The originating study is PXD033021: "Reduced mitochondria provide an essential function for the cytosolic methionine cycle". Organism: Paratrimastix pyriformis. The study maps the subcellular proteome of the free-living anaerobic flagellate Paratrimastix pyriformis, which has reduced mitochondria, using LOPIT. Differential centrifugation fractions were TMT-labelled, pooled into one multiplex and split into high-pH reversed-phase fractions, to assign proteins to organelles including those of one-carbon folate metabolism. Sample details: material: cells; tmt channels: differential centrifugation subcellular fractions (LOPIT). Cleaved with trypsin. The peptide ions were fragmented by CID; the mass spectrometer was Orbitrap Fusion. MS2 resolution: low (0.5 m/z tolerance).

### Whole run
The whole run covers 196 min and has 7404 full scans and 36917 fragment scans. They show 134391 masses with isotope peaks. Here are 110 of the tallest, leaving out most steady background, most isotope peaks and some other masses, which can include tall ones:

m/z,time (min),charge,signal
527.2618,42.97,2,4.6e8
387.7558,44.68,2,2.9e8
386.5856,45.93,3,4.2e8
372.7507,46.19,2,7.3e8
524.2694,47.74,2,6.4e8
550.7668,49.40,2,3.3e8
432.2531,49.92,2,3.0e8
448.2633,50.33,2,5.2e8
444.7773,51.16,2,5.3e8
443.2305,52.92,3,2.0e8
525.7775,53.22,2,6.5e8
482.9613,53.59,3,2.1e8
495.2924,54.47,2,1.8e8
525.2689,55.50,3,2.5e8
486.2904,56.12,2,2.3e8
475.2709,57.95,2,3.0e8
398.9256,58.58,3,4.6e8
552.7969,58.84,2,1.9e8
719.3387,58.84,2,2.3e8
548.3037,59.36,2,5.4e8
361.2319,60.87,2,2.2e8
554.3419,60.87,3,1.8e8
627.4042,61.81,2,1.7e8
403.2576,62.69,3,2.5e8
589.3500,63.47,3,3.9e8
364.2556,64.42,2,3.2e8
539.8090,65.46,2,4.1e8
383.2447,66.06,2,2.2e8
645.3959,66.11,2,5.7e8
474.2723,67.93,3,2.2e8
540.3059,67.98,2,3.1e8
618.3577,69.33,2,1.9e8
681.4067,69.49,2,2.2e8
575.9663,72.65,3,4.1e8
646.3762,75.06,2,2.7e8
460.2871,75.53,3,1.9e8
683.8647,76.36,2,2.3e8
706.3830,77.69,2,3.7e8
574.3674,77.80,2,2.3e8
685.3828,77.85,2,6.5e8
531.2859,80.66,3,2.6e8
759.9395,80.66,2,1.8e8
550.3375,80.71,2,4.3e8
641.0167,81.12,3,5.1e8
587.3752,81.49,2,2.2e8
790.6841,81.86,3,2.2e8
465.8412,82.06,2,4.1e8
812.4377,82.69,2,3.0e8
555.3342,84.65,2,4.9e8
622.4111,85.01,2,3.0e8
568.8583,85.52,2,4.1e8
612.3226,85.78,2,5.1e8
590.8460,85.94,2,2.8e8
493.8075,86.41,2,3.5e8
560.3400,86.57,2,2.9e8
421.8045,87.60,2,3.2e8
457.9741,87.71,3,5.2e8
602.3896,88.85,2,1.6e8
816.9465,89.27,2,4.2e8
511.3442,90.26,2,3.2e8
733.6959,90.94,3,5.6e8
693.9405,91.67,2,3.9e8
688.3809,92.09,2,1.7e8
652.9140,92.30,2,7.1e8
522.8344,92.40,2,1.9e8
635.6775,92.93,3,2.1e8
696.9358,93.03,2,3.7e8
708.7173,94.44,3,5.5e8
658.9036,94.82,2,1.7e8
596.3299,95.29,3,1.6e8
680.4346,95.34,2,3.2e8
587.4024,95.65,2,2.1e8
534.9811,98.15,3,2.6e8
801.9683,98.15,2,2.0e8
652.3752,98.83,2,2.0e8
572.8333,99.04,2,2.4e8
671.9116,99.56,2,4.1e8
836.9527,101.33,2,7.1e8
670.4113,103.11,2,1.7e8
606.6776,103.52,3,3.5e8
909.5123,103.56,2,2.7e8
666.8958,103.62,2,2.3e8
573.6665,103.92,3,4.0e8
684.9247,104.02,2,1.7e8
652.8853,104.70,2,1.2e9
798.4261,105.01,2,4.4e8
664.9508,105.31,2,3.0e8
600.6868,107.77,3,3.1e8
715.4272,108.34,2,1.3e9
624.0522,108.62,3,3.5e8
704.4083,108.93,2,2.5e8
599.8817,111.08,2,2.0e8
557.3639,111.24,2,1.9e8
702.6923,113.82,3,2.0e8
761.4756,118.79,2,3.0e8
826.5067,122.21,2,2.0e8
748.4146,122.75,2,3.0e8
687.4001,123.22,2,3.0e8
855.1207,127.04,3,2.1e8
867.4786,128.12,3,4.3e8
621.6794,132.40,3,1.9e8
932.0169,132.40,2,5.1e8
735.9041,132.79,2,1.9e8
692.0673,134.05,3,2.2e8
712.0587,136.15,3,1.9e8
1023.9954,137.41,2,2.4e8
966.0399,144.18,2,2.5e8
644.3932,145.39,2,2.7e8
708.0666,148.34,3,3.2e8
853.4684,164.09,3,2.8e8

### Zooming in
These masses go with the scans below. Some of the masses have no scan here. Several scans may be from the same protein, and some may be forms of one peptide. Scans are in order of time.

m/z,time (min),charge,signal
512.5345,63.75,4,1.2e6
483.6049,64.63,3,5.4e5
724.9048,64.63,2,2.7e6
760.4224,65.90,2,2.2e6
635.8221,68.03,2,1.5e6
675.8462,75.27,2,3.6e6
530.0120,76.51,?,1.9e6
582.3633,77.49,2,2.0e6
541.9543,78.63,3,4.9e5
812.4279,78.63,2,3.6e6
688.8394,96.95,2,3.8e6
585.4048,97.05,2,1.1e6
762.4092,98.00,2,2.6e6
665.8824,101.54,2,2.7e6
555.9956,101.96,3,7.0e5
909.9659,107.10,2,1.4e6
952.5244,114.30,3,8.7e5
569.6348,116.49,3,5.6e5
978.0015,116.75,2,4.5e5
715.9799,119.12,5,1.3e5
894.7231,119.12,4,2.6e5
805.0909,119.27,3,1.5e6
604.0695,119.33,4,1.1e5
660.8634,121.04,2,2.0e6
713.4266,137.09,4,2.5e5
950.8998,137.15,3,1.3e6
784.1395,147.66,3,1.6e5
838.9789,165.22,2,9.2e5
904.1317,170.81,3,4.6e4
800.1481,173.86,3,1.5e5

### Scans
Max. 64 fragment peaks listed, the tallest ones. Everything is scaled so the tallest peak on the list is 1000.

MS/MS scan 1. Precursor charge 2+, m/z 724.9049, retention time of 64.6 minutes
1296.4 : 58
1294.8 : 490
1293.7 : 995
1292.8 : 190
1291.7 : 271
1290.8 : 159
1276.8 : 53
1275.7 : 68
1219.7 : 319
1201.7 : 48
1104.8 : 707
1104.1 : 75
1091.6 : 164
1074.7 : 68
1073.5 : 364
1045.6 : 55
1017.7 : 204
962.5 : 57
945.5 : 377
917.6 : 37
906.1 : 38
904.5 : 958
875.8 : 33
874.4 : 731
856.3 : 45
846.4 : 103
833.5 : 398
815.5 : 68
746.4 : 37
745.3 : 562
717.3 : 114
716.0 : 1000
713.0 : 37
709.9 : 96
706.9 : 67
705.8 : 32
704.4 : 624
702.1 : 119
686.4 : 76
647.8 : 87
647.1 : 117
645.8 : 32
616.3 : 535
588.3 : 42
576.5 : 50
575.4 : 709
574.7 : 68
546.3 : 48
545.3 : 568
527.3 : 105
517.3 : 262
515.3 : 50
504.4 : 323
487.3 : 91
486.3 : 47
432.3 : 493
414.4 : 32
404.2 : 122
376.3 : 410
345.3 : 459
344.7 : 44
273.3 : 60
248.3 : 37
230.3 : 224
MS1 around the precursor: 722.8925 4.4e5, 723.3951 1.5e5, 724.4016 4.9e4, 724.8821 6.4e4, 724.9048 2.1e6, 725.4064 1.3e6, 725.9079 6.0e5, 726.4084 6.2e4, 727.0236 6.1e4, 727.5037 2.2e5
Rank 1: (+229.16)-DSIAEEAQK(+229.16)
Estimated probability: 0.99
Interpreted peaks: 716.0 = parent-H2O²⁺ | 904.5 = y6 | 874.4 = b6 | 575.4 = y3 | 1104.8 = y8 | 704.4 = y4 | 545.3 = b3 | 745.3 = b5 | 616.3 = b4 | 432.3 = b2 | 345.3 = b1 | 376.3 = y1 | 833.5 = y5 | 945.5 = b7 | 1073.5 = b8 | 504.4 = y2 | 517.3 = a3 | 1017.7 = y7 | 404.2 = a2 | 717.3 = a5 | 527.3 = b3-H2O | 846.4 = a6 | 487.3 = y2-NH3 | 686.4 = y4-H2O | 815.5 = y5-H2O | 1074.7 = b8 M+1 | 1045.6 = a8 | 576.5 = y3 M+1 | 546.3 = b3 M+1 | 486.3 = y2-H2O | 588.3 = a4 | 746.4 = b5 M+1 | 917.6 = a7 | 414.4 = b2-H2O

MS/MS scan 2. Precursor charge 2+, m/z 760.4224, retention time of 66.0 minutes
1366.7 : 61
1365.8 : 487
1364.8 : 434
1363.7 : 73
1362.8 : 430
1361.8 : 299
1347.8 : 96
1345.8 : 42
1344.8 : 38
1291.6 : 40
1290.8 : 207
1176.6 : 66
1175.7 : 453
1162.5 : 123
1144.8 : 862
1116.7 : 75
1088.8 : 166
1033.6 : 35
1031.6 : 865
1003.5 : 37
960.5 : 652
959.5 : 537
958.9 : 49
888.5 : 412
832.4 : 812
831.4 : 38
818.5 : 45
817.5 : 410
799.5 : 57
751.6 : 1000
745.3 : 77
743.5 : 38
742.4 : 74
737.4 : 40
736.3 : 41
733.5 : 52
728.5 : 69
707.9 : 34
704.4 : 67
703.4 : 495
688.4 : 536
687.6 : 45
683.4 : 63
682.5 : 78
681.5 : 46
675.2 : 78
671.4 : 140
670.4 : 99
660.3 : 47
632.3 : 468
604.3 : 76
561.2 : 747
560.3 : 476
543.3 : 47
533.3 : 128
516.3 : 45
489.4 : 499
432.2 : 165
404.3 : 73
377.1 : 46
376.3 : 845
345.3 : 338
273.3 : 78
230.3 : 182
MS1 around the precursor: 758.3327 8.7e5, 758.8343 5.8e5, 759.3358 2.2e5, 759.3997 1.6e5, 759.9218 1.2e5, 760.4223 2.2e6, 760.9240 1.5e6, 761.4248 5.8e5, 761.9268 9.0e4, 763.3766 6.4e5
Rank 1: none found

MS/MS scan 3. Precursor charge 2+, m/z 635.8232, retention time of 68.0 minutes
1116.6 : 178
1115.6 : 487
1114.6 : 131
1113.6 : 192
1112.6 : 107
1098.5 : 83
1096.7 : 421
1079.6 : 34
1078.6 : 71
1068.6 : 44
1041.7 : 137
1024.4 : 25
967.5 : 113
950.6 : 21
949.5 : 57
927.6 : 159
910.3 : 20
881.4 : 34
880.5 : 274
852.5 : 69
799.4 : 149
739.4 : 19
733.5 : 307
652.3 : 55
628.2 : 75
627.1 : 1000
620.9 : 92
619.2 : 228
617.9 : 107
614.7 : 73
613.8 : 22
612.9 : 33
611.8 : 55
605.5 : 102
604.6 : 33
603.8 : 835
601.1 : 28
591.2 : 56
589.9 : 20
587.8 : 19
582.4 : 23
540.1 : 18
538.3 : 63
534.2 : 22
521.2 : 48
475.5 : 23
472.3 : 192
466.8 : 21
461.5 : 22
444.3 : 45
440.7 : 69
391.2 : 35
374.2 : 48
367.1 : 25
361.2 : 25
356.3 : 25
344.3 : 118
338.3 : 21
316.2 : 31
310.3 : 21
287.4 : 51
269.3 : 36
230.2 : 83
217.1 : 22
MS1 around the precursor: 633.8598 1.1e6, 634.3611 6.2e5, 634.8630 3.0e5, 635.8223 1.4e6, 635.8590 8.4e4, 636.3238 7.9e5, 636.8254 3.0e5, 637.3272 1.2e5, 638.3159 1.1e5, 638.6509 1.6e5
Rank 1: (+229.16)-NQFNFSER
Estimated probability: 0.99
Interpreted peaks: 627.1 = parent-H2O²⁺ | 1096.7 = b7 | 733.5 = b4 | 880.5 = b5 | 619.2 = b3 | 472.3 = b2 | 927.6 = y7 | 799.4 = y6 | 344.3 = b1 | 967.5 = b6 | 1078.6 = b7-H2O | 852.5 = a5 | 538.3 = y4 | 949.5 = b6-H2O | 591.2 = a3 | 652.3 = y5 | 521.2 = y4-NH3 | 374.2 = y3-NH3 | 444.3 = a2 | 1068.6 = a7 | 391.2 = y3 | 881.4 = b5 M+1 | 316.2 = a1

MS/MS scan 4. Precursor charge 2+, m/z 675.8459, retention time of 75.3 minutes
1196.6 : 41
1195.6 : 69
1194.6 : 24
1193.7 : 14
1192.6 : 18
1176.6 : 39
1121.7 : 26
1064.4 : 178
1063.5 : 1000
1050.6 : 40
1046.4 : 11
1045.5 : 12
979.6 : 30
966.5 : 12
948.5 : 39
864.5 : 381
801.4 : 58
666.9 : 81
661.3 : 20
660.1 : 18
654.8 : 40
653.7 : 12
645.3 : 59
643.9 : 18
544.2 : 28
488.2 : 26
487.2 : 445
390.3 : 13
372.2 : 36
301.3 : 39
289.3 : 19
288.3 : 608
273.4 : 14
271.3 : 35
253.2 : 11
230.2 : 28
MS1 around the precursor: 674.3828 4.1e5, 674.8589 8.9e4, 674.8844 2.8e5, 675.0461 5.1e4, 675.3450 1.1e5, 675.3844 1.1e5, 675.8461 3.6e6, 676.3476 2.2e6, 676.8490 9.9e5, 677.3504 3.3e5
Rank 1: (+229.16)-AADGEQFDLR
Estimated probability: 0.99
Interpreted peaks: 1063.5 = b8 | 288.3 = y2 | 487.2 = b3 | 864.5 = y7 | 1064.4 = b8 M+1 | 666.9 = parent-H2O²⁺ | 645.3 = a5 | 801.4 = b6 | 1050.6 = y9 | 948.5 = b7 | 301.3 = b1 | 1176.6 = b9 | 372.2 = b2 | 271.3 = y2-NH3 | 979.6 = y8 | 544.2 = b4 | 488.2 = b3 M+1 | 1045.5 = b8-H2O

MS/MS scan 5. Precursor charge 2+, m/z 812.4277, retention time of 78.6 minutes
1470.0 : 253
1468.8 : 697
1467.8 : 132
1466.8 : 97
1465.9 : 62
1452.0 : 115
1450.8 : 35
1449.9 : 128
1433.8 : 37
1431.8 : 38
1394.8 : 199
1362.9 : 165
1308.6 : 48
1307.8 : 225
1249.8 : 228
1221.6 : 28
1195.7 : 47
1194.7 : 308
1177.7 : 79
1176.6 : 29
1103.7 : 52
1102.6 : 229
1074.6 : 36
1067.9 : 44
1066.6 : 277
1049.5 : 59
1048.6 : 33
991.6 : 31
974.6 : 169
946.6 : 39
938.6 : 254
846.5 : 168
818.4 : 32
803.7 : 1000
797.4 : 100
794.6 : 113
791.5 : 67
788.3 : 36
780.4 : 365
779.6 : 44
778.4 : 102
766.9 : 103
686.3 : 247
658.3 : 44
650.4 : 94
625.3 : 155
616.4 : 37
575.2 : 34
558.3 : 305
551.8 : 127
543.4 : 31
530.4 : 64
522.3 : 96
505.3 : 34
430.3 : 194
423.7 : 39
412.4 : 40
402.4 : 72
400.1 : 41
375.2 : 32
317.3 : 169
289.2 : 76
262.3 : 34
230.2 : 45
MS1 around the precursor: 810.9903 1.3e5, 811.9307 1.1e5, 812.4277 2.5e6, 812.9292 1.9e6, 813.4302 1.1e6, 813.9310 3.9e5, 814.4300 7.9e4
Rank 1: (+229.16)-SLQQC(+57.02)QQFLSR
Estimated probability: 0.99
Interpreted peaks: 803.7 = parent-H2O²⁺ | 1194.7 = y9 | 558.3 = b3 | 1066.6 = y8 | 938.6 = y7 | 686.3 = b4 | 1102.6 = b7 | 1249.8 = b8 | 1307.8 = y10 | 430.3 = b2 | 317.3 = b1 | 974.6 = b6 | 846.5 = b5 | 1362.9 = b9 | 1449.9 = b10 | 778.4 = y6 | 522.3 = y4 | 650.4 = y5 | 1177.7 = y9-NH3 | 289.2 = a1 | 402.4 = a2 | 530.4 = a3 | 1049.5 = y8-NH3 | 1103.7 = b7 M+1 | 1308.6 = y10 M+1 | 1195.7 = y9 M+1 | 779.6 = y6 M+1 | 412.4 = b2-H2O | 946.6 = a6 | 1431.8 = b10-H2O | 1074.6 = a7 | 1450.8 = b10 M+1 | 505.3 = y4-NH3 | 262.3 = y2 | 1048.6 = y8-H2O | 375.2 = y3 | 1176.6 = y9-H2O | 1221.6 = a8

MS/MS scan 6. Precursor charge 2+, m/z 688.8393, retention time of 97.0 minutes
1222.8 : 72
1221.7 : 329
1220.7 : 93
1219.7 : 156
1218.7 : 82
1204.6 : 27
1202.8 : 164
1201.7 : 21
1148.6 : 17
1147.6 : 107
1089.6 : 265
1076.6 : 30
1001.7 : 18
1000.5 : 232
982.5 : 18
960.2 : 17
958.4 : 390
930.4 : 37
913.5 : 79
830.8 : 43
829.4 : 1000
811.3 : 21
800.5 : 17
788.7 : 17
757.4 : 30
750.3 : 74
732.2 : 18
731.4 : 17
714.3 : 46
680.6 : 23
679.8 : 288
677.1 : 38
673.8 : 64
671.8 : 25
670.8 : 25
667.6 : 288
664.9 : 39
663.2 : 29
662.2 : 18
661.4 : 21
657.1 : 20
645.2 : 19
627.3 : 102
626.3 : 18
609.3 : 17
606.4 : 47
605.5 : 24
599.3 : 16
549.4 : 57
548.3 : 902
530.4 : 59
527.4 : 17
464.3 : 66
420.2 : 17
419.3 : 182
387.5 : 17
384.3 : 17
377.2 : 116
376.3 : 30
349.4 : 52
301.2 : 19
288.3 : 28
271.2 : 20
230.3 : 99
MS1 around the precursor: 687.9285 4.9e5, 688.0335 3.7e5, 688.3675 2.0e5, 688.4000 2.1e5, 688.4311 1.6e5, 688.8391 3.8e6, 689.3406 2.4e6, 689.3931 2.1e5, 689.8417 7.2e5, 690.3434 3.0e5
Rank 1: (+229.16)-FSYSDEMLR
Estimated probability: 0.99
Interpreted peaks: 829.4 = b5 | 548.3 = y4 | 958.4 = b6 | 679.8 = parent-H2O²⁺ | 1089.6 = b7 | 1000.5 = y8 | 419.3 = y3 | 1202.8 = b8 | 377.2 = b1 | 627.3 = b3 | 913.5 = y7 | 750.3 = y6 | 464.3 = b2 | 530.4 = y4-H2O | 549.4 = y4 M+1 | 349.4 = a1 | 714.3 = b4 | 930.4 = a6 | 663.2 = y5 | 288.3 = y2 | 811.3 = b5-H2O | 271.2 = y2-NH3 | 1001.7 = y8 M+1 | 420.2 = y3 M+1 | 609.3 = b3-H2O

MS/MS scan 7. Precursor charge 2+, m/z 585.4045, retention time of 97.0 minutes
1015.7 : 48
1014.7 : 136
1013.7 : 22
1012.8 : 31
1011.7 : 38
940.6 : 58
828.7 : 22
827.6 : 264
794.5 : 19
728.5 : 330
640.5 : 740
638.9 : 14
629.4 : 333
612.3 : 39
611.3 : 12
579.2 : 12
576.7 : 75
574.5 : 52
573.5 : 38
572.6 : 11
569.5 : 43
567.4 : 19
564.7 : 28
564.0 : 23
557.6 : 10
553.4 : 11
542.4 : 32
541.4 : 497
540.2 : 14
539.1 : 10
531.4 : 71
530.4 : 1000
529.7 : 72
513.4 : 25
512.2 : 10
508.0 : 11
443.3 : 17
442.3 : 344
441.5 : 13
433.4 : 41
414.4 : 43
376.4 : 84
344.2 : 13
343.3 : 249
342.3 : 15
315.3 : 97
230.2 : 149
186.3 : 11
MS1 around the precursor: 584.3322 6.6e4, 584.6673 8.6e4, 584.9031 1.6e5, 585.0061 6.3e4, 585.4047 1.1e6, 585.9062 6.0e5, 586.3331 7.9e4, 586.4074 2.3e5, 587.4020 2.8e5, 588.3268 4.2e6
Rank 1: (+229.16)-LVVVPGK(+229.16)
Estimated probability: 0.99
Interpreted peaks: 530.4 = y3 | 640.5 = b4 | 541.4 = b3 | 442.3 = b2 | 629.4 = y4 | 728.5 = y5 | 827.6 = y6 | 343.3 = b1 | 315.3 = a1 | 376.4 = y1 | 576.7 = parent-H2O²⁺ | 531.4 = y3 M+1 | 414.4 = a2 | 433.4 = y2 | 612.3 = y4-NH3 | 542.4 = b3 M+1 | 828.7 = y6 M+1 | 794.5 = b6 | 443.3 = b2 M+1

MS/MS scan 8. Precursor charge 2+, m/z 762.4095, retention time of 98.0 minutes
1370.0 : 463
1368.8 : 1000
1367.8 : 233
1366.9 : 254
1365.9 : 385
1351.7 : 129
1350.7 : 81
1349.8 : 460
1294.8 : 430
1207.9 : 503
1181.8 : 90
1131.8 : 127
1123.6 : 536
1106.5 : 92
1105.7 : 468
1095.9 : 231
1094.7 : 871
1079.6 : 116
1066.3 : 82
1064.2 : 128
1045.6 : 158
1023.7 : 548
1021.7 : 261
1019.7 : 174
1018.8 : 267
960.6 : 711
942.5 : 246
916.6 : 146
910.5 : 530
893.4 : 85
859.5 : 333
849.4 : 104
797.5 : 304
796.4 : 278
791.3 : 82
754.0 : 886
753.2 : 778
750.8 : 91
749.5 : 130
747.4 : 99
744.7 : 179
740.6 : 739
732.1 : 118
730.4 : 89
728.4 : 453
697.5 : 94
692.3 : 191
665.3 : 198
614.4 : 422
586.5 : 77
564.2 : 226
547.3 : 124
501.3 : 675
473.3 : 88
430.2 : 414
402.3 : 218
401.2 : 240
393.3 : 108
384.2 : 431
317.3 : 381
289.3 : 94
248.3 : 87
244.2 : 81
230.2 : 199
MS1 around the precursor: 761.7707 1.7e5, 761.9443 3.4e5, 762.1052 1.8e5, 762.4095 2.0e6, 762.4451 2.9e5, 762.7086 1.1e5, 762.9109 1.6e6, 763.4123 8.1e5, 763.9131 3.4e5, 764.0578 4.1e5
Rank 1: (+229.16)-SIALNMTYPER
Estimated probability: 0.99
Interpreted peaks: 1094.7 = y9 | 753.2 = parent-H2O²⁺ | 960.6 = b7 | 501.3 = b3 | 1023.7 = y8 | 1123.6 = b8 | 910.5 = y7 | 1207.9 = y10 | 1105.7 = b8-H2O | 1349.8 = b10 | 728.4 = b5 | 614.4 = b4 | 430.2 = b2 | 317.3 = b1 | 859.5 = b6 | 796.4 = y6 | 942.5 = b7-H2O | 401.2 = y3 | 564.2 = y4 | 665.3 = y5 | 547.3 = y4-NH3 | 289.3 = a1 | 1106.5 = b8-H2O M+1 | 473.3 = a3 | 893.4 = y7-NH3 | 1350.7 = b10 M+1 | 586.5 = a4

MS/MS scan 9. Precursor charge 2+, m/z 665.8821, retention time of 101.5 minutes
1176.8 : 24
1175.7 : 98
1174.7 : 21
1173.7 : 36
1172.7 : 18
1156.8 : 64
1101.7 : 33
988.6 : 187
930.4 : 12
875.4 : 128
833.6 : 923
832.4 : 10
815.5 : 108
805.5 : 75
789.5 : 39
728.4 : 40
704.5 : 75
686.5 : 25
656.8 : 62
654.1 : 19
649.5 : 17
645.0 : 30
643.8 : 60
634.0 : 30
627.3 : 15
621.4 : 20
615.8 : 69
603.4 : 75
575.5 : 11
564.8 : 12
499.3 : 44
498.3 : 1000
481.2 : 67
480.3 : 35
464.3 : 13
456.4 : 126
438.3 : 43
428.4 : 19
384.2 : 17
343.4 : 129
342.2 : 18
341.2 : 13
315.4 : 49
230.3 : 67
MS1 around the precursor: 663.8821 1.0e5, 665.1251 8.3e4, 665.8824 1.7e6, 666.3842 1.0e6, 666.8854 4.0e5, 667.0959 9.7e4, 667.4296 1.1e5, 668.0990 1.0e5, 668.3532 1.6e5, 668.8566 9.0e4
Rank 1: (+229.16)-LIFTEPPER
Estimated probability: 0.99
Interpreted peaks: 498.3 = y4 | 833.6 = b5 | 988.6 = y8 | 343.4 = b1 | 875.4 = y7 | 456.4 = b2 | 815.5 = b5-H2O | 805.5 = a5 | 603.4 = b3 | 704.5 = b4 | 481.2 = y4-NH3 | 1156.8 = b8 | 656.8 = parent-H2O²⁺ | 315.4 = a1 | 499.3 = y4 M+1 | 438.3 = b2-H2O | 728.4 = y6 | 480.3 = y4-H2O | 686.5 = b4-H2O | 575.5 = a3

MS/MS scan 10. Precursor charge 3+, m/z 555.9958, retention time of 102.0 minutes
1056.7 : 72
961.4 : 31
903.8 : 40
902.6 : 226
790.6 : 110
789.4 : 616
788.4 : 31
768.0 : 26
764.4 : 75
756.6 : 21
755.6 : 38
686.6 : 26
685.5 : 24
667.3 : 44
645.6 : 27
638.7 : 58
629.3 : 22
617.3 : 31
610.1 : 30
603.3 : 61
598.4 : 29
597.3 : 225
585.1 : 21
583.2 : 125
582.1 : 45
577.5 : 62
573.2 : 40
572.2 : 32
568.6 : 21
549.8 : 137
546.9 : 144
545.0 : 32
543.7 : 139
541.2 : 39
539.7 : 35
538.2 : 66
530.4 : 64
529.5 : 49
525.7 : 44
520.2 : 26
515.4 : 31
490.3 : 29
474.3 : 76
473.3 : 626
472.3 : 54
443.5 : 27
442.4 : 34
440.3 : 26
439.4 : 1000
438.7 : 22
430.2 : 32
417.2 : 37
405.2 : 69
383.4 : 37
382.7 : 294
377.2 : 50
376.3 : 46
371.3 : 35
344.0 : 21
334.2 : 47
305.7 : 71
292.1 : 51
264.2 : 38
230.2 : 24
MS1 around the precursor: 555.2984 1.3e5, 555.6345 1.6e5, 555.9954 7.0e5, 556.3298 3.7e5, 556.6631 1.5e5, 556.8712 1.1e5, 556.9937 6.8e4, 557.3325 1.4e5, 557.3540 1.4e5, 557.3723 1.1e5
Rank 1: (+229.16)-FSLPDIPGHPK(+229.16)
Estimated probability: 0.99
Interpreted peaks: 439.4 = y6²⁺ | 473.3 = y2 | 789.4 = b5 | 382.7 = y5²⁺ | 902.6 = b6 | 597.3 = b9²⁺ | 474.3 = y2 M+1 | 764.4 = y5 | 1056.7 = b8 | 377.2 = b1 | 376.3 = y1 | 667.3 = y4

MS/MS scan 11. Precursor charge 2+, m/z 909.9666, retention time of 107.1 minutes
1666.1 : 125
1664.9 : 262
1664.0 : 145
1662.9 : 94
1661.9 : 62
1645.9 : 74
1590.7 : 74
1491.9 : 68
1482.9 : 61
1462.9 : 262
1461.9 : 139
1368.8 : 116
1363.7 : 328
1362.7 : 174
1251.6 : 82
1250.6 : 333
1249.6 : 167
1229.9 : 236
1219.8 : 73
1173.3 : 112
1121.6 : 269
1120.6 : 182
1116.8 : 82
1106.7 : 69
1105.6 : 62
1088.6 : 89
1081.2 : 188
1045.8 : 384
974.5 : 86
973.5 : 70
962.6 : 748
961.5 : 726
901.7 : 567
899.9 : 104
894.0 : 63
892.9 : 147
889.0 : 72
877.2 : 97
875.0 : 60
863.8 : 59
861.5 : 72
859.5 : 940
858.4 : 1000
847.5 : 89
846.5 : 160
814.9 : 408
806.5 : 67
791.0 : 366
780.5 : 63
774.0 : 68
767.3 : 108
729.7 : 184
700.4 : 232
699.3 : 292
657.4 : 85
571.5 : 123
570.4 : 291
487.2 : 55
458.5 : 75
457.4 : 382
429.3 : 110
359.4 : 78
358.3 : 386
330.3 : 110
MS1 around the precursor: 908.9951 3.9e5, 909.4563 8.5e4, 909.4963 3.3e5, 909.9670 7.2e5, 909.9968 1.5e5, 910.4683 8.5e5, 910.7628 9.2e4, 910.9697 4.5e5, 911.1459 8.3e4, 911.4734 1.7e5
Rank 1: (+229.16)-QVIEFDGSYVNYR
Estimated probability: 0.99
Interpreted peaks: 858.4 = y7 | 961.5 = b6 | 358.3 = b1 | 457.4 = b2 | 1250.6 = b9-H2O | 699.3 = b4 | 570.4 = b3 | 1120.6 = y9 | 1362.7 = y11 | 1249.6 = y10 | 846.5 = b5 | 1461.9 = y12 | 571.5 = b3 M+1 | 330.3 = a1 | 429.3 = a2 | 847.5 = b5 M+1 | 1088.6 = b8-NH3 | 1251.6 = b9-H2O M+1 | 359.4 = b1 M+1 | 458.5 = b2 M+1 | 973.5 = y8 | 1105.6 = b8 | 487.2 = y8²⁺

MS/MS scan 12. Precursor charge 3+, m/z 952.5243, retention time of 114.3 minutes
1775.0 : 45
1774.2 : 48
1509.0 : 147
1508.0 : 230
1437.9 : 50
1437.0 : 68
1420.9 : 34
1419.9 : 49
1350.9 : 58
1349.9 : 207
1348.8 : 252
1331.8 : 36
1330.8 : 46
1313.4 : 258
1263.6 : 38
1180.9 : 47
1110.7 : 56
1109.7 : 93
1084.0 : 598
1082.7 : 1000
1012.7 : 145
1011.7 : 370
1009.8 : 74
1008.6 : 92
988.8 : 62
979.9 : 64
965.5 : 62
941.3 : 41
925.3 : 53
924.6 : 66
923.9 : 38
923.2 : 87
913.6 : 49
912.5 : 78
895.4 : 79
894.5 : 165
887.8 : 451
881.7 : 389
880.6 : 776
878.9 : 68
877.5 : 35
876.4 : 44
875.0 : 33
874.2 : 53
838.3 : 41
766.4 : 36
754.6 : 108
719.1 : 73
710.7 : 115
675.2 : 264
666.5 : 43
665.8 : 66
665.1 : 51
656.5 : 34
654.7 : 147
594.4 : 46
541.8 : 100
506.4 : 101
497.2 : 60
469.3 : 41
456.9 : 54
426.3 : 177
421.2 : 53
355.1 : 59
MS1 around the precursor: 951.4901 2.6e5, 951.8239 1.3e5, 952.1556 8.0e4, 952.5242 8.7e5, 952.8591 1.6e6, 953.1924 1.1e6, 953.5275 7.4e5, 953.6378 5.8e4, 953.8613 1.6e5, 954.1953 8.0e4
Rank 1: (+229.16)-LQGGAAGGAVAPGAEAPAATQPEPLLVGR
Estimated probability: 0.90
Interpreted peaks: 1082.7 = b11 | 880.6 = y8 | 887.8 = y18²⁺ | 881.7 = y8 M+1 | 1011.7 = b10 | 675.2 = y13²⁺ | 1348.8 = y13 | 1508.0 = b16 | 1349.9 = y13 M+1 | 426.3 = y4-H2O | 1509.0 = b16 M+1 | 654.7 = b14²⁺ | 1012.7 = b10 M+1 | 710.7 = y14²⁺ | 754.6 = b16²⁺ | 506.4 = b10²⁺ | 541.8 = b11²⁺ | 1109.7 = y10 | 1008.6 = y9 | 923.2 = y19²⁺ | 912.5 = b9 | 1009.8 = y9 M+1 | 719.1 = b15²⁺ | 1437.0 = b15 | 924.6 = b20²⁺ | 988.8 = b21²⁺ | 1110.7 = y10 M+1 | 874.2 = b19²⁺ | 1437.9 = b15 M+1 | 913.6 = b9 M+1 | 1419.9 = y14 | 1774.2 = y18 | 1180.9 = y11 | 1330.8 = y13-H2O | 1775.0 = y18 M+1 | 1420.9 = y14 M+1 | 656.5 = b5

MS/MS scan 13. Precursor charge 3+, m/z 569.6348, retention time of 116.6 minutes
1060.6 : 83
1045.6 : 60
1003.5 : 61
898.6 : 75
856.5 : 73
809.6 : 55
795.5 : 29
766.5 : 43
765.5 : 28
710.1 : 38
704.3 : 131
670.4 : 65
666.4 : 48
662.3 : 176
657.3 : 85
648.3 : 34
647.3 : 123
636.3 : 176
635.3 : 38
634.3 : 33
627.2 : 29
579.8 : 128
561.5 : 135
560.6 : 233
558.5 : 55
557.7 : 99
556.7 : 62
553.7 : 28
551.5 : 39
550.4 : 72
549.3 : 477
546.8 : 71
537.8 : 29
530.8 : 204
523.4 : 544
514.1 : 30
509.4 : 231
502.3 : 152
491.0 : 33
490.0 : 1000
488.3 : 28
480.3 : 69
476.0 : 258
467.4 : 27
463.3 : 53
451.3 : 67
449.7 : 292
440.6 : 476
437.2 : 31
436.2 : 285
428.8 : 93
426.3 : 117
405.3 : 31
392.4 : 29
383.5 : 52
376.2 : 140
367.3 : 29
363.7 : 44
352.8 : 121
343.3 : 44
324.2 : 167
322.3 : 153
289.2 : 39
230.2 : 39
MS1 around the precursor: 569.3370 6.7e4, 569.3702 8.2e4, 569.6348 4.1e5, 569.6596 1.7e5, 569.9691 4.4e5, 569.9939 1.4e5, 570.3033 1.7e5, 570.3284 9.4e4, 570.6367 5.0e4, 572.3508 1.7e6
Rank 1: (+229.16)-HIMDGDFILFNR
Estimated probability: 0.99
Interpreted peaks: 523.4 = b7²⁺ | 549.3 = y4 | 440.6 = b6-H2O²⁺ | 449.7 = b6²⁺ | 436.2 = y3 | 636.3 = b9²⁺ | 662.3 = y5 | 579.8 = b8²⁺ | 898.6 = b6 | 550.4 = y4 M+1 | 480.3 = b2 | 1045.6 = b7 | 809.6 = y6 | 289.2 = y2 | 437.2 = y3 M+1 | 405.3 = y6²⁺ | 367.3 = b1

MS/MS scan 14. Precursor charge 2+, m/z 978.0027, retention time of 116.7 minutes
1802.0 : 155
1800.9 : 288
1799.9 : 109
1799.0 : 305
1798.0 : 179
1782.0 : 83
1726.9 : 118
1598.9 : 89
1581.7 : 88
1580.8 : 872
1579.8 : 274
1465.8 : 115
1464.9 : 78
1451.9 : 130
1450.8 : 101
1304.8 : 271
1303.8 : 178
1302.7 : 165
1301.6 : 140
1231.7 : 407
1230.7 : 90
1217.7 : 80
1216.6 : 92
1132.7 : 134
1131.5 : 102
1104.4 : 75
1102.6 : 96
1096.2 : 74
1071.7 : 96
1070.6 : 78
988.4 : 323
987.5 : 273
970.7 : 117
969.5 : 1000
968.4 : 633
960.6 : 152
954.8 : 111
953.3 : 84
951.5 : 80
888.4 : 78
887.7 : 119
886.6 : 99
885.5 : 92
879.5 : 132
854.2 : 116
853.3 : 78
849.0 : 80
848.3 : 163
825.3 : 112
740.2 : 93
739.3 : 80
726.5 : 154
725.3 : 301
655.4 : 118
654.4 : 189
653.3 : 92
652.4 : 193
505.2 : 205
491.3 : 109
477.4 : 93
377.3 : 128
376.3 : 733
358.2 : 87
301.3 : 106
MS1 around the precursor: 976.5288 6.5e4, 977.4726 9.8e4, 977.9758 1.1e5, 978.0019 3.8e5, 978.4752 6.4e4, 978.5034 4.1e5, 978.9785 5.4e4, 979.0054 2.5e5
Rank 1: (+229.16)-AGFFSNDYVAYDK(+229.16)
Estimated probability: 0.99
Interpreted peaks: 376.3 = y1 | 968.4 = b7 | 725.3 = y4 | 1579.8 = b12 or y11-H2O | 987.5 = y6 | 505.2 = b3 | 652.4 = b4 | 654.4 = y3 | 726.5 = y4 M+1 | 1301.6 = b10 | 377.3 = y1 M+1 | 491.3 = y2 | 301.3 = b1 | 1131.5 = b8 | 1450.8 = y10 | 1102.6 = y7 | 477.4 = a3 | 653.3 = b4 M+1 | 1216.6 = y8 | 1230.7 = b9 | 358.2 = b2 | 739.3 = b5 | 1217.7 = y8 M+1 | 951.5 = b7-NH3 | 853.3 = b6 | 1464.9 = b11

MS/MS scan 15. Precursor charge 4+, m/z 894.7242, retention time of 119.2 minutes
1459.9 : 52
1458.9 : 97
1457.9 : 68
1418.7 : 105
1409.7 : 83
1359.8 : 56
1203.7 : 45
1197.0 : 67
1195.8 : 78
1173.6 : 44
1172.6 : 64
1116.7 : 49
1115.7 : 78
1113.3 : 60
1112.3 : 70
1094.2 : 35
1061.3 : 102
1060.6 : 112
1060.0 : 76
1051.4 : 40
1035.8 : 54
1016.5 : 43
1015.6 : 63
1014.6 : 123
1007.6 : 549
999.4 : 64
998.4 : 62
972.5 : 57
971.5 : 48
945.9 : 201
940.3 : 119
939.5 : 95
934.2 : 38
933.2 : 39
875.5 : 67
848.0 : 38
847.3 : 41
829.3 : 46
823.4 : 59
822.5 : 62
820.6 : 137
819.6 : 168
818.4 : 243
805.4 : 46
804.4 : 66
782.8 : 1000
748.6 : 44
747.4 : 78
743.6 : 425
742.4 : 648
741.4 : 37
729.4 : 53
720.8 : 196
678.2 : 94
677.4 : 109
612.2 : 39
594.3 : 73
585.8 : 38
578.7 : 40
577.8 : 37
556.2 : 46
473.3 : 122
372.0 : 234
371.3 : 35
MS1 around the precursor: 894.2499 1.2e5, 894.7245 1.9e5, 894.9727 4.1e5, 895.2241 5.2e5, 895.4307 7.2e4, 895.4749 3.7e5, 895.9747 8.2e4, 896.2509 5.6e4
Rank 1: (+229.16)-EGVTMAPVTGPSTPSADGGAPLPSPSGSVPATPK(+229.16)
Estimated probability: 0.90
Interpreted peaks: 782.8 = y14²⁺ | 742.4 = y5 | 818.4 = b6 | 372.0 = y5²⁺ | 1014.6 = b8 | 473.3 = y2 | 677.4 = y12²⁺ | 1115.7 = b9 | 747.4 = b5 | 1060.0 = y21²⁺ | 1172.6 = b10 | 1015.6 = b8 M+1 | 1116.7 = b9 M+1 | 971.5 = b19²⁺ | 1173.6 = b10 M+1

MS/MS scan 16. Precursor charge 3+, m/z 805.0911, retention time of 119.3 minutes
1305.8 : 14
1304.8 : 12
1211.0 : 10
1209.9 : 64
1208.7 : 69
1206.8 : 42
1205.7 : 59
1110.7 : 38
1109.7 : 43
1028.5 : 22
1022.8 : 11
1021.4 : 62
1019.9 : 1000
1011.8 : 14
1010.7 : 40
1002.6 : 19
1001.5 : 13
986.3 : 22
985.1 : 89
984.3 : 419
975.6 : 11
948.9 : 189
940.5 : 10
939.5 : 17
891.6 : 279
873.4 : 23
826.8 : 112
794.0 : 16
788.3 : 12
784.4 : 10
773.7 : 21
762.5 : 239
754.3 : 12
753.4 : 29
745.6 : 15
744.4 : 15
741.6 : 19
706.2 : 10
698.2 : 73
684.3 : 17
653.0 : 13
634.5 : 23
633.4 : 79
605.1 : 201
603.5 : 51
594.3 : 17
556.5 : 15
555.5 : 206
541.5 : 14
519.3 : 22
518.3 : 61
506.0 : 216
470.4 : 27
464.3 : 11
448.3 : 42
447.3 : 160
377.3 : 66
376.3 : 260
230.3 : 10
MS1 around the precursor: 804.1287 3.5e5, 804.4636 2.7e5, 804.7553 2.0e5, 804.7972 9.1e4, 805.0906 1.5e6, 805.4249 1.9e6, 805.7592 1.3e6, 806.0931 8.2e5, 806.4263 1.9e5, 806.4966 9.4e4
Rank 1: (+229.16)-HTDAVWAVVWQEEDAAK(+229.16)
Estimated probability: 0.99
Interpreted peaks: 1019.9 = b16²⁺ | 984.3 = b15²⁺ | 891.6 = y6 | 376.3 = y1 | 762.5 = y5 | 506.0 = b7²⁺ | 555.5 = b8²⁺ | 605.1 = b9²⁺ | 948.9 = b14²⁺ | 447.3 = y2 | 826.8 = b12²⁺ | 633.4 = y4 | 698.2 = b10²⁺ | 1208.7 = b9 | 1209.9 = b9 M+1 | 518.3 = y3 | 1205.7 = y8 | 603.5 = y8²⁺ | 1109.7 = b8 | 448.3 = y2 M+1 | 1206.8 = y8 M+1 | 1110.7 = b8 M+1 | 470.4 = b6²⁺ | 634.5 = y4 M+1 | 519.3 = y3 M+1 | 1304.8 = y9

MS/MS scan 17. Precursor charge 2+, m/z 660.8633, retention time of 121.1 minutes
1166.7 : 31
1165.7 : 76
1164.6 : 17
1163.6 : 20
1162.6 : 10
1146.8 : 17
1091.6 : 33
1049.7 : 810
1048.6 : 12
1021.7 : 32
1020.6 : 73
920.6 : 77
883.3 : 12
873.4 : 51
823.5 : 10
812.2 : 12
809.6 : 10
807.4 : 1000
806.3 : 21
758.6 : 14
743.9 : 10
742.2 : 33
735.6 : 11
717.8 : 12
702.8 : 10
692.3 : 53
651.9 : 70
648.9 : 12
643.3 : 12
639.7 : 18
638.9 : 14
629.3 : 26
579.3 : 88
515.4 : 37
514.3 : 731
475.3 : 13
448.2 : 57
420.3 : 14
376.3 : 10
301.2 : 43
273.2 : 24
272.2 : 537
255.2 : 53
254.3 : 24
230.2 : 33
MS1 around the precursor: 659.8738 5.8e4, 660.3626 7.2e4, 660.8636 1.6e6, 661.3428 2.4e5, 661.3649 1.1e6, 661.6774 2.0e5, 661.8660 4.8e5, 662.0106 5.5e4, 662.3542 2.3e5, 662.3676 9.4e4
Rank 1: (+229.16)-AFMIDLEPR
Estimated probability: 0.99
Interpreted peaks: 807.4 = b5 | 514.3 = y4 | 272.2 = y2 | 579.3 = b3 | 920.6 = b6 | 1020.6 = y8 | 651.9 = parent-H2O²⁺ | 448.2 = b2 | 255.2 = y2-NH3 | 692.3 = b4 | 873.4 = y7 | 301.2 = b1 | 515.4 = y4 M+1 | 1021.7 = y8 M+1 | 629.3 = y5

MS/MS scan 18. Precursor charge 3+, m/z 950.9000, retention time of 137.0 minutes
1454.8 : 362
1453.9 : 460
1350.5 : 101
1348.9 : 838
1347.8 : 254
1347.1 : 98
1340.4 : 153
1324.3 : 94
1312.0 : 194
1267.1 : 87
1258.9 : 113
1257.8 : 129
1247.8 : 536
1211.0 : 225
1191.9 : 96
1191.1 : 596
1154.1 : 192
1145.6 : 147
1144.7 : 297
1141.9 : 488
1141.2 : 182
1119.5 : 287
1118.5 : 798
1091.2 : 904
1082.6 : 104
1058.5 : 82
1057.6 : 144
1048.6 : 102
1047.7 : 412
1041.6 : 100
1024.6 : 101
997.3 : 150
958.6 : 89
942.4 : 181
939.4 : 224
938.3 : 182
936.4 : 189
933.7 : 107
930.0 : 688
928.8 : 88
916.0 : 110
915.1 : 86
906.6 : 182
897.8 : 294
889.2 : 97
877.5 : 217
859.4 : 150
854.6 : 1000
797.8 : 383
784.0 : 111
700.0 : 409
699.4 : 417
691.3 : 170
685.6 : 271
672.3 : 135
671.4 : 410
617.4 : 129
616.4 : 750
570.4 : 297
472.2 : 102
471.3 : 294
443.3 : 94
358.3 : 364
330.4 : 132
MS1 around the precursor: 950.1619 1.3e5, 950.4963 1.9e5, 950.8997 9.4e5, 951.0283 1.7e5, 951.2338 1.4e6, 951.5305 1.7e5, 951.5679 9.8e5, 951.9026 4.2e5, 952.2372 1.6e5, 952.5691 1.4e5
Rank 1: (+229.16)-QIVTPASNK(+229.16)PVISVVQDALLGSR
Estimated probability: 0.99
Interpreted peaks: 1118.5 = b17²⁺ | 616.4 = y6 | 1191.1 = y21²⁺ | 1453.9 = y14 | 699.4 = b9²⁺ | 671.4 = b4 | 797.8 = b11²⁺ | 358.3 = b1 | 1454.8 = y14 M+1 | 570.4 = b3 | 1144.7 = y11 | 897.8 = b13²⁺ | 471.3 = b2 | 938.3 = b14-H2O²⁺ | 1141.2 = y20²⁺ | 859.4 = y8 | 1145.6 = y11 M+1 | 1057.6 = y10 | 672.3 = b4 M+1 | 617.4 = y6 M+1 | 1257.8 = y12 or b20-H2O²⁺ | 472.2 = b2 M+1 | 443.3 = a2 | 958.6 = y9 | 1058.5 = y10 M+1

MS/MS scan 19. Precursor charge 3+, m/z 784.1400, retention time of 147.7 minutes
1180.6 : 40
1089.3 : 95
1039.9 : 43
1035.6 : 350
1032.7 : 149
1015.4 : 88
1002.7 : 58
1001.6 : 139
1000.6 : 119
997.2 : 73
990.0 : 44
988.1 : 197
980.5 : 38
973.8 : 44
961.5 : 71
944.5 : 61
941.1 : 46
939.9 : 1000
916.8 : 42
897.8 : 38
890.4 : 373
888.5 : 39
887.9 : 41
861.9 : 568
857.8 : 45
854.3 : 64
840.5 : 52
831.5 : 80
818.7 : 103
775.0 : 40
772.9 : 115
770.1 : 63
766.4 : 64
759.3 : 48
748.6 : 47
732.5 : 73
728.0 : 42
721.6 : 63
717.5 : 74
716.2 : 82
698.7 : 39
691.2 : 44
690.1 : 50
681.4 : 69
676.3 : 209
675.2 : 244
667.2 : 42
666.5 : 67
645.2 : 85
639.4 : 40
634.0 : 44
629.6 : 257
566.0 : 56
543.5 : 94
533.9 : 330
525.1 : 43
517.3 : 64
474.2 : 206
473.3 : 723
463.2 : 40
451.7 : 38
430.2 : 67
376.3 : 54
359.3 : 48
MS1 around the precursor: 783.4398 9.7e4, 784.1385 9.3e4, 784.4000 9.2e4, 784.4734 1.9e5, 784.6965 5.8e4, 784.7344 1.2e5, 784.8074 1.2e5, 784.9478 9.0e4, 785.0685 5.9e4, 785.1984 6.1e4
Rank 1: (+229.16)-TVITPDPLLSIDQVGVPK(+229.16)
Estimated probability: 0.90
Interpreted peaks: 939.9 = b16²⁺ | 473.3 = y2 | 861.9 = b14²⁺ | 890.4 = b15²⁺ | 533.9 = b8²⁺ | 629.6 = y4 | 474.2 = y2 M+1 | 988.1 = b17²⁺ | 543.5 = b3 | 430.2 = b2 | 854.3 = y14²⁺ | 376.3 = y1

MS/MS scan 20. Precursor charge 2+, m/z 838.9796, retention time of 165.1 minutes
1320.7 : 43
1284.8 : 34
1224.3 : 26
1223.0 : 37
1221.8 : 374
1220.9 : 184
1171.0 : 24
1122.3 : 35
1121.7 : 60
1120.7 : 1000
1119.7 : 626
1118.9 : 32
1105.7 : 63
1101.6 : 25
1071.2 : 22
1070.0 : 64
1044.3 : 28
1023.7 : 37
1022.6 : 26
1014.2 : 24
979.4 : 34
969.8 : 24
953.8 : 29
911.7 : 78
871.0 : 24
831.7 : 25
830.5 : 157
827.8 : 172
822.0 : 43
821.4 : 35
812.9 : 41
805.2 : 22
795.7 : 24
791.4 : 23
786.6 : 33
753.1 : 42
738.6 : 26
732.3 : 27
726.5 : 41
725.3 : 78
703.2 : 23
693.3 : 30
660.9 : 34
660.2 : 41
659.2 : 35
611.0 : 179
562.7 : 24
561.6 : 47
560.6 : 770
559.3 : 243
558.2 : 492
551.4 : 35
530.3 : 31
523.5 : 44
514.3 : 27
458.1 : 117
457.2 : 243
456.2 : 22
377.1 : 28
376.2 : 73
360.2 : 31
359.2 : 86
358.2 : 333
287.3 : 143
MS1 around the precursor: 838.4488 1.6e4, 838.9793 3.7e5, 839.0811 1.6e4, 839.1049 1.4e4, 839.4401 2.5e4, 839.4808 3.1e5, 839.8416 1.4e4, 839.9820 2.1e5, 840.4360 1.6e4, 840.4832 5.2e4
Rank 1: (+42.01)-MLAVTPPSLTTFK(+229.16)
Estimated probability: 0.99
Interpreted peaks: 560.6 = y8²⁺ | 1119.7 = y8 | 558.2 = b5 | 358.2 = b3 | 457.2 = b4 | 559.3 = b5 M+1 | 1220.9 = y9 | 611.0 = y9²⁺ | 287.3 = b2 | 359.2 = b3 M+1 | 725.3 = y4 | 376.2 = y1 | 523.5 = y2 | 726.5 = y4 M+1 | 530.3 = a5 | 1022.6 = y7

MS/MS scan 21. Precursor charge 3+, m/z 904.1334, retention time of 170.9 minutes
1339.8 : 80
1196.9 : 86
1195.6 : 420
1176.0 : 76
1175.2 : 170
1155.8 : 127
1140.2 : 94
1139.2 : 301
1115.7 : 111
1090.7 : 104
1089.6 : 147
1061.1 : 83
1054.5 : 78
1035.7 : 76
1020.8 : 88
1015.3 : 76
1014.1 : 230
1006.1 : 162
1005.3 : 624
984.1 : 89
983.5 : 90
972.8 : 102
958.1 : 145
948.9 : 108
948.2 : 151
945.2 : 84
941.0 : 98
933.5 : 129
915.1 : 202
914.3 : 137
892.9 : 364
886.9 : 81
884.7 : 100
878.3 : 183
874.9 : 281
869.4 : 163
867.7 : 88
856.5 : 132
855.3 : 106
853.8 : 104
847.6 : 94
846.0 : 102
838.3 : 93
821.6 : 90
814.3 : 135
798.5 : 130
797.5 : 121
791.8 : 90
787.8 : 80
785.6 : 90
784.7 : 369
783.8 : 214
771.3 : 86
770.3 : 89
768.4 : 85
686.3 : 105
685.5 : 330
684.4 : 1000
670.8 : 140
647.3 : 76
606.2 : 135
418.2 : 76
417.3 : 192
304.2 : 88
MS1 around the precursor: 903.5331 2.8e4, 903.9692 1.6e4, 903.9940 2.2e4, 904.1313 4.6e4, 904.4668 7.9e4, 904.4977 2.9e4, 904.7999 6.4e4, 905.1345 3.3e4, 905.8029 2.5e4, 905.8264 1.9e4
Rank 1: (+229.16)-GDGDPVVLDLEEGDDASLPWLLR
Estimated probability: 0.90
Interpreted peaks: 684.4 = y5 | 1005.3 = b18-H2O²⁺ | 685.5 = y5 M+1 | 1014.1 = b18²⁺ | 878.3 = b15²⁺ | 869.4 = b7 or b15-H2O²⁺ | 670.8 = b11²⁺ | 914.3 = b16²⁺ | 797.5 = y6 | 884.7 = y7 | 770.3 = b6 | 1020.8 = y18²⁺ | 1339.8 = b11

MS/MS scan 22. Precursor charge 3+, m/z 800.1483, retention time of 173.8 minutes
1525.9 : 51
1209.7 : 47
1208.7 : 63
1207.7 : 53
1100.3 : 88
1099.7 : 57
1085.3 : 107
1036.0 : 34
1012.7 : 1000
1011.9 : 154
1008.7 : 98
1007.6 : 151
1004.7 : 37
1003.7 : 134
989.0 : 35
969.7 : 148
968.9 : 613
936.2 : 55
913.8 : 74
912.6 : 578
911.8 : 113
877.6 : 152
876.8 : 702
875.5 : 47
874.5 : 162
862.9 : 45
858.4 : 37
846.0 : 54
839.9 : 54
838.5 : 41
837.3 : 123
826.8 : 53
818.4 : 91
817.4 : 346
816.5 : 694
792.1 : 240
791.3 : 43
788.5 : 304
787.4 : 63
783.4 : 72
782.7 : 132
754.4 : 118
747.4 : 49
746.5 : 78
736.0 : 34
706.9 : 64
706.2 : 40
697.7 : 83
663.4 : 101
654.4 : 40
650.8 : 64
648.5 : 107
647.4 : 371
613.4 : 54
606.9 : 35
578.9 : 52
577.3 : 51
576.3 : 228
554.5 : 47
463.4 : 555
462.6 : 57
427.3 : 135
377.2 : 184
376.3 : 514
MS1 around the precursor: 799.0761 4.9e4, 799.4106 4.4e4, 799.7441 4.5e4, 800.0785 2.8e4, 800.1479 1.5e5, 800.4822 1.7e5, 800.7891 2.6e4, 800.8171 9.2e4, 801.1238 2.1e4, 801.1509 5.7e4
Rank 1: (+229.16)-LVNFIPWGPASIQVALSK(+229.16)
Estimated probability: 0.99
Interpreted peaks: 876.8 = b14²⁺ | 816.5 = b5 | 968.9 = b16²⁺ | 463.4 = y2 | 376.3 = y1 | 647.4 = y4 | 817.4 = b5 M+1 | 788.5 = a5 | 792.1 = y13²⁺ | 576.3 = y3 | 377.2 = y1 M+1 | 874.5 = y6 | 1011.9 = b17²⁺ | 754.4 = b12-H2O²⁺ or b12-NH3²⁺ | 911.8 = b15²⁺ | 648.5 = y4 M+1 | 746.5 = y5 | 1099.7 = b7 | 577.3 = y3 M+1 | 747.4 = y5 M+1 | 875.5 = y6 M+1

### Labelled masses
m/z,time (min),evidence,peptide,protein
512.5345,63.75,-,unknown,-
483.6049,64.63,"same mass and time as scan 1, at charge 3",(+229.16)-DSIAEEAQK(+229.16),DNA-directed RNA polymerase subunit (A0ABQ8USU9)
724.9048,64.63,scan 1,(+229.16)-DSIAEEAQK(+229.16),DNA-directed RNA polymerase subunit (A0ABQ8USU9)
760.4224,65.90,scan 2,unknown,-
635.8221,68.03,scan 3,(+229.16)-NQFNFSER,Tubulin gamma chain (A0ABQ8UFI4)
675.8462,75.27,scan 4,(+229.16)-AADGEQFDLR,DNA-directed RNA polymerase subunit (A0ABQ8USU9)
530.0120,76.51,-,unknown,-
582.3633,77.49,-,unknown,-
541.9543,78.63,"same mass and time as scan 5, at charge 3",(+229.16)-SLQQC(+57.02)QQFLSR,Tubulin gamma chain (A0ABQ8UFI4)
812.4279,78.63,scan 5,(+229.16)-SLQQC(+57.02)QQFLSR,Tubulin gamma chain (A0ABQ8UFI4)
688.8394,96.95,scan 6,(+229.16)-FSYSDEMLR,Tubulin gamma chain (A0ABQ8UFI4)
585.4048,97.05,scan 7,(+229.16)-LVVVPGK(+229.16),DNA-directed RNA polymerase subunit (A0ABQ8USU9)
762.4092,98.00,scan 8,(+229.16)-SIALNMTYPER,DNA-directed RNA polymerase subunit (A0ABQ8USU9)
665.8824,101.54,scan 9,(+229.16)-LIFTEPPER,Tubulin gamma chain (A0ABQ8UFI4)
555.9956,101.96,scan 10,(+229.16)-FSLPDIPGHPK(+229.16),RNA polymerase II-associated factor 1 (A0ABQ8UD46)
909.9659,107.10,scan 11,(+229.16)-QVIEFDGSYVNYR,DNA-directed RNA polymerase subunit (A0ABQ8USU9)
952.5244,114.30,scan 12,(+229.16)-LQGGAAGGAVAPGAEAPAATQPEPLLVGR,RNA polymerase II-associated factor 1 (A0ABQ8UD46)
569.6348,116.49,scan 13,(+229.16)-HIMDGDFILFNR,DNA-directed RNA polymerase subunit (A0ABQ8USU9)
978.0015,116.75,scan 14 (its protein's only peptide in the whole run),(+229.16)-AGFFSNDYVAYDK(+229.16),Tubby protein (A0ABQ8UF63) (rests on one peptide)
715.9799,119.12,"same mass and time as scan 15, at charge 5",(+229.16)-EGVTMAPVTGPSTPSADGGAPLPSPSGSVPATPK(+229.16),Tubulin gamma chain (A0ABQ8UFI4)
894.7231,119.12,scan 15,(+229.16)-EGVTMAPVTGPSTPSADGGAPLPSPSGSVPATPK(+229.16),Tubulin gamma chain (A0ABQ8UFI4)
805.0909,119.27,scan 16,(+229.16)-HTDAVWAVVWQEEDAAK(+229.16),Tubulin gamma chain (A0ABQ8UFI4)
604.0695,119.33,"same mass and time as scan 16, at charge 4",(+229.16)-HTDAVWAVVWQEEDAAK(+229.16),Tubulin gamma chain (A0ABQ8UFI4)
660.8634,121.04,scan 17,(+229.16)-AFMIDLEPR,Tubulin gamma chain (A0ABQ8UFI4)
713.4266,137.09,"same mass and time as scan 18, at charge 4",(+229.16)-QIVTPASNK(+229.16)PVISVVQDALLGSR,DNA-directed RNA polymerase subunit (A0ABQ8USU9)
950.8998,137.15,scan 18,(+229.16)-QIVTPASNK(+229.16)PVISVVQDALLGSR,DNA-directed RNA polymerase subunit (A0ABQ8USU9)
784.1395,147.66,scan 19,(+229.16)-TVITPDPLLSIDQVGVPK(+229.16),DNA-directed RNA polymerase subunit (A0ABQ8USU9)
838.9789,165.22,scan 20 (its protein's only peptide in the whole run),(+42.01)-MLAVTPPSLTTFK(+229.16),Gramicidin biosynthesis protein (A0ABQ8UL74) (rests on one peptide)
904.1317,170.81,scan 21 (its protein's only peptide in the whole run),(+229.16)-GDGDPVVLDLEEGDDASLPWLLR,Uncharacterized protein (A0ABQ8UCF8) (rests on one peptide)
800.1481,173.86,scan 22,(+229.16)-LVNFIPWGPASIQVALSK(+229.16),Tubulin gamma chain (A0ABQ8UFI4)

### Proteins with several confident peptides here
- Scans 1, 4, 7, 8, 11, 13, 18 and 19: 8 peptides of DNA-directed RNA polymerase subunit (PAPYR_1390, A0ABQ8USU9). These scans cover residues 362-390, 419-428, 447-458, 522-544, 1033-1048 and 1385-1397 of its 1816 residues.
- Scans 3, 5, 6, 9, 15, 16, 17 and 22: 8 peptides of Tubulin gamma chain (PAPYR_7514, A0ABQ8UFI4). These scans cover residues 64-72, 341-358, 387-397, 633-640, 653-661, 736-744, 889-905 and 941-974 of its 1318 residues.
- Scans 10 and 12: 2 peptides of RNA polymerase II-associated factor 1 (PAPYR_7468, A0ABQ8UD46). These scans cover residues 5-15 and 314-342 of its 430 residues.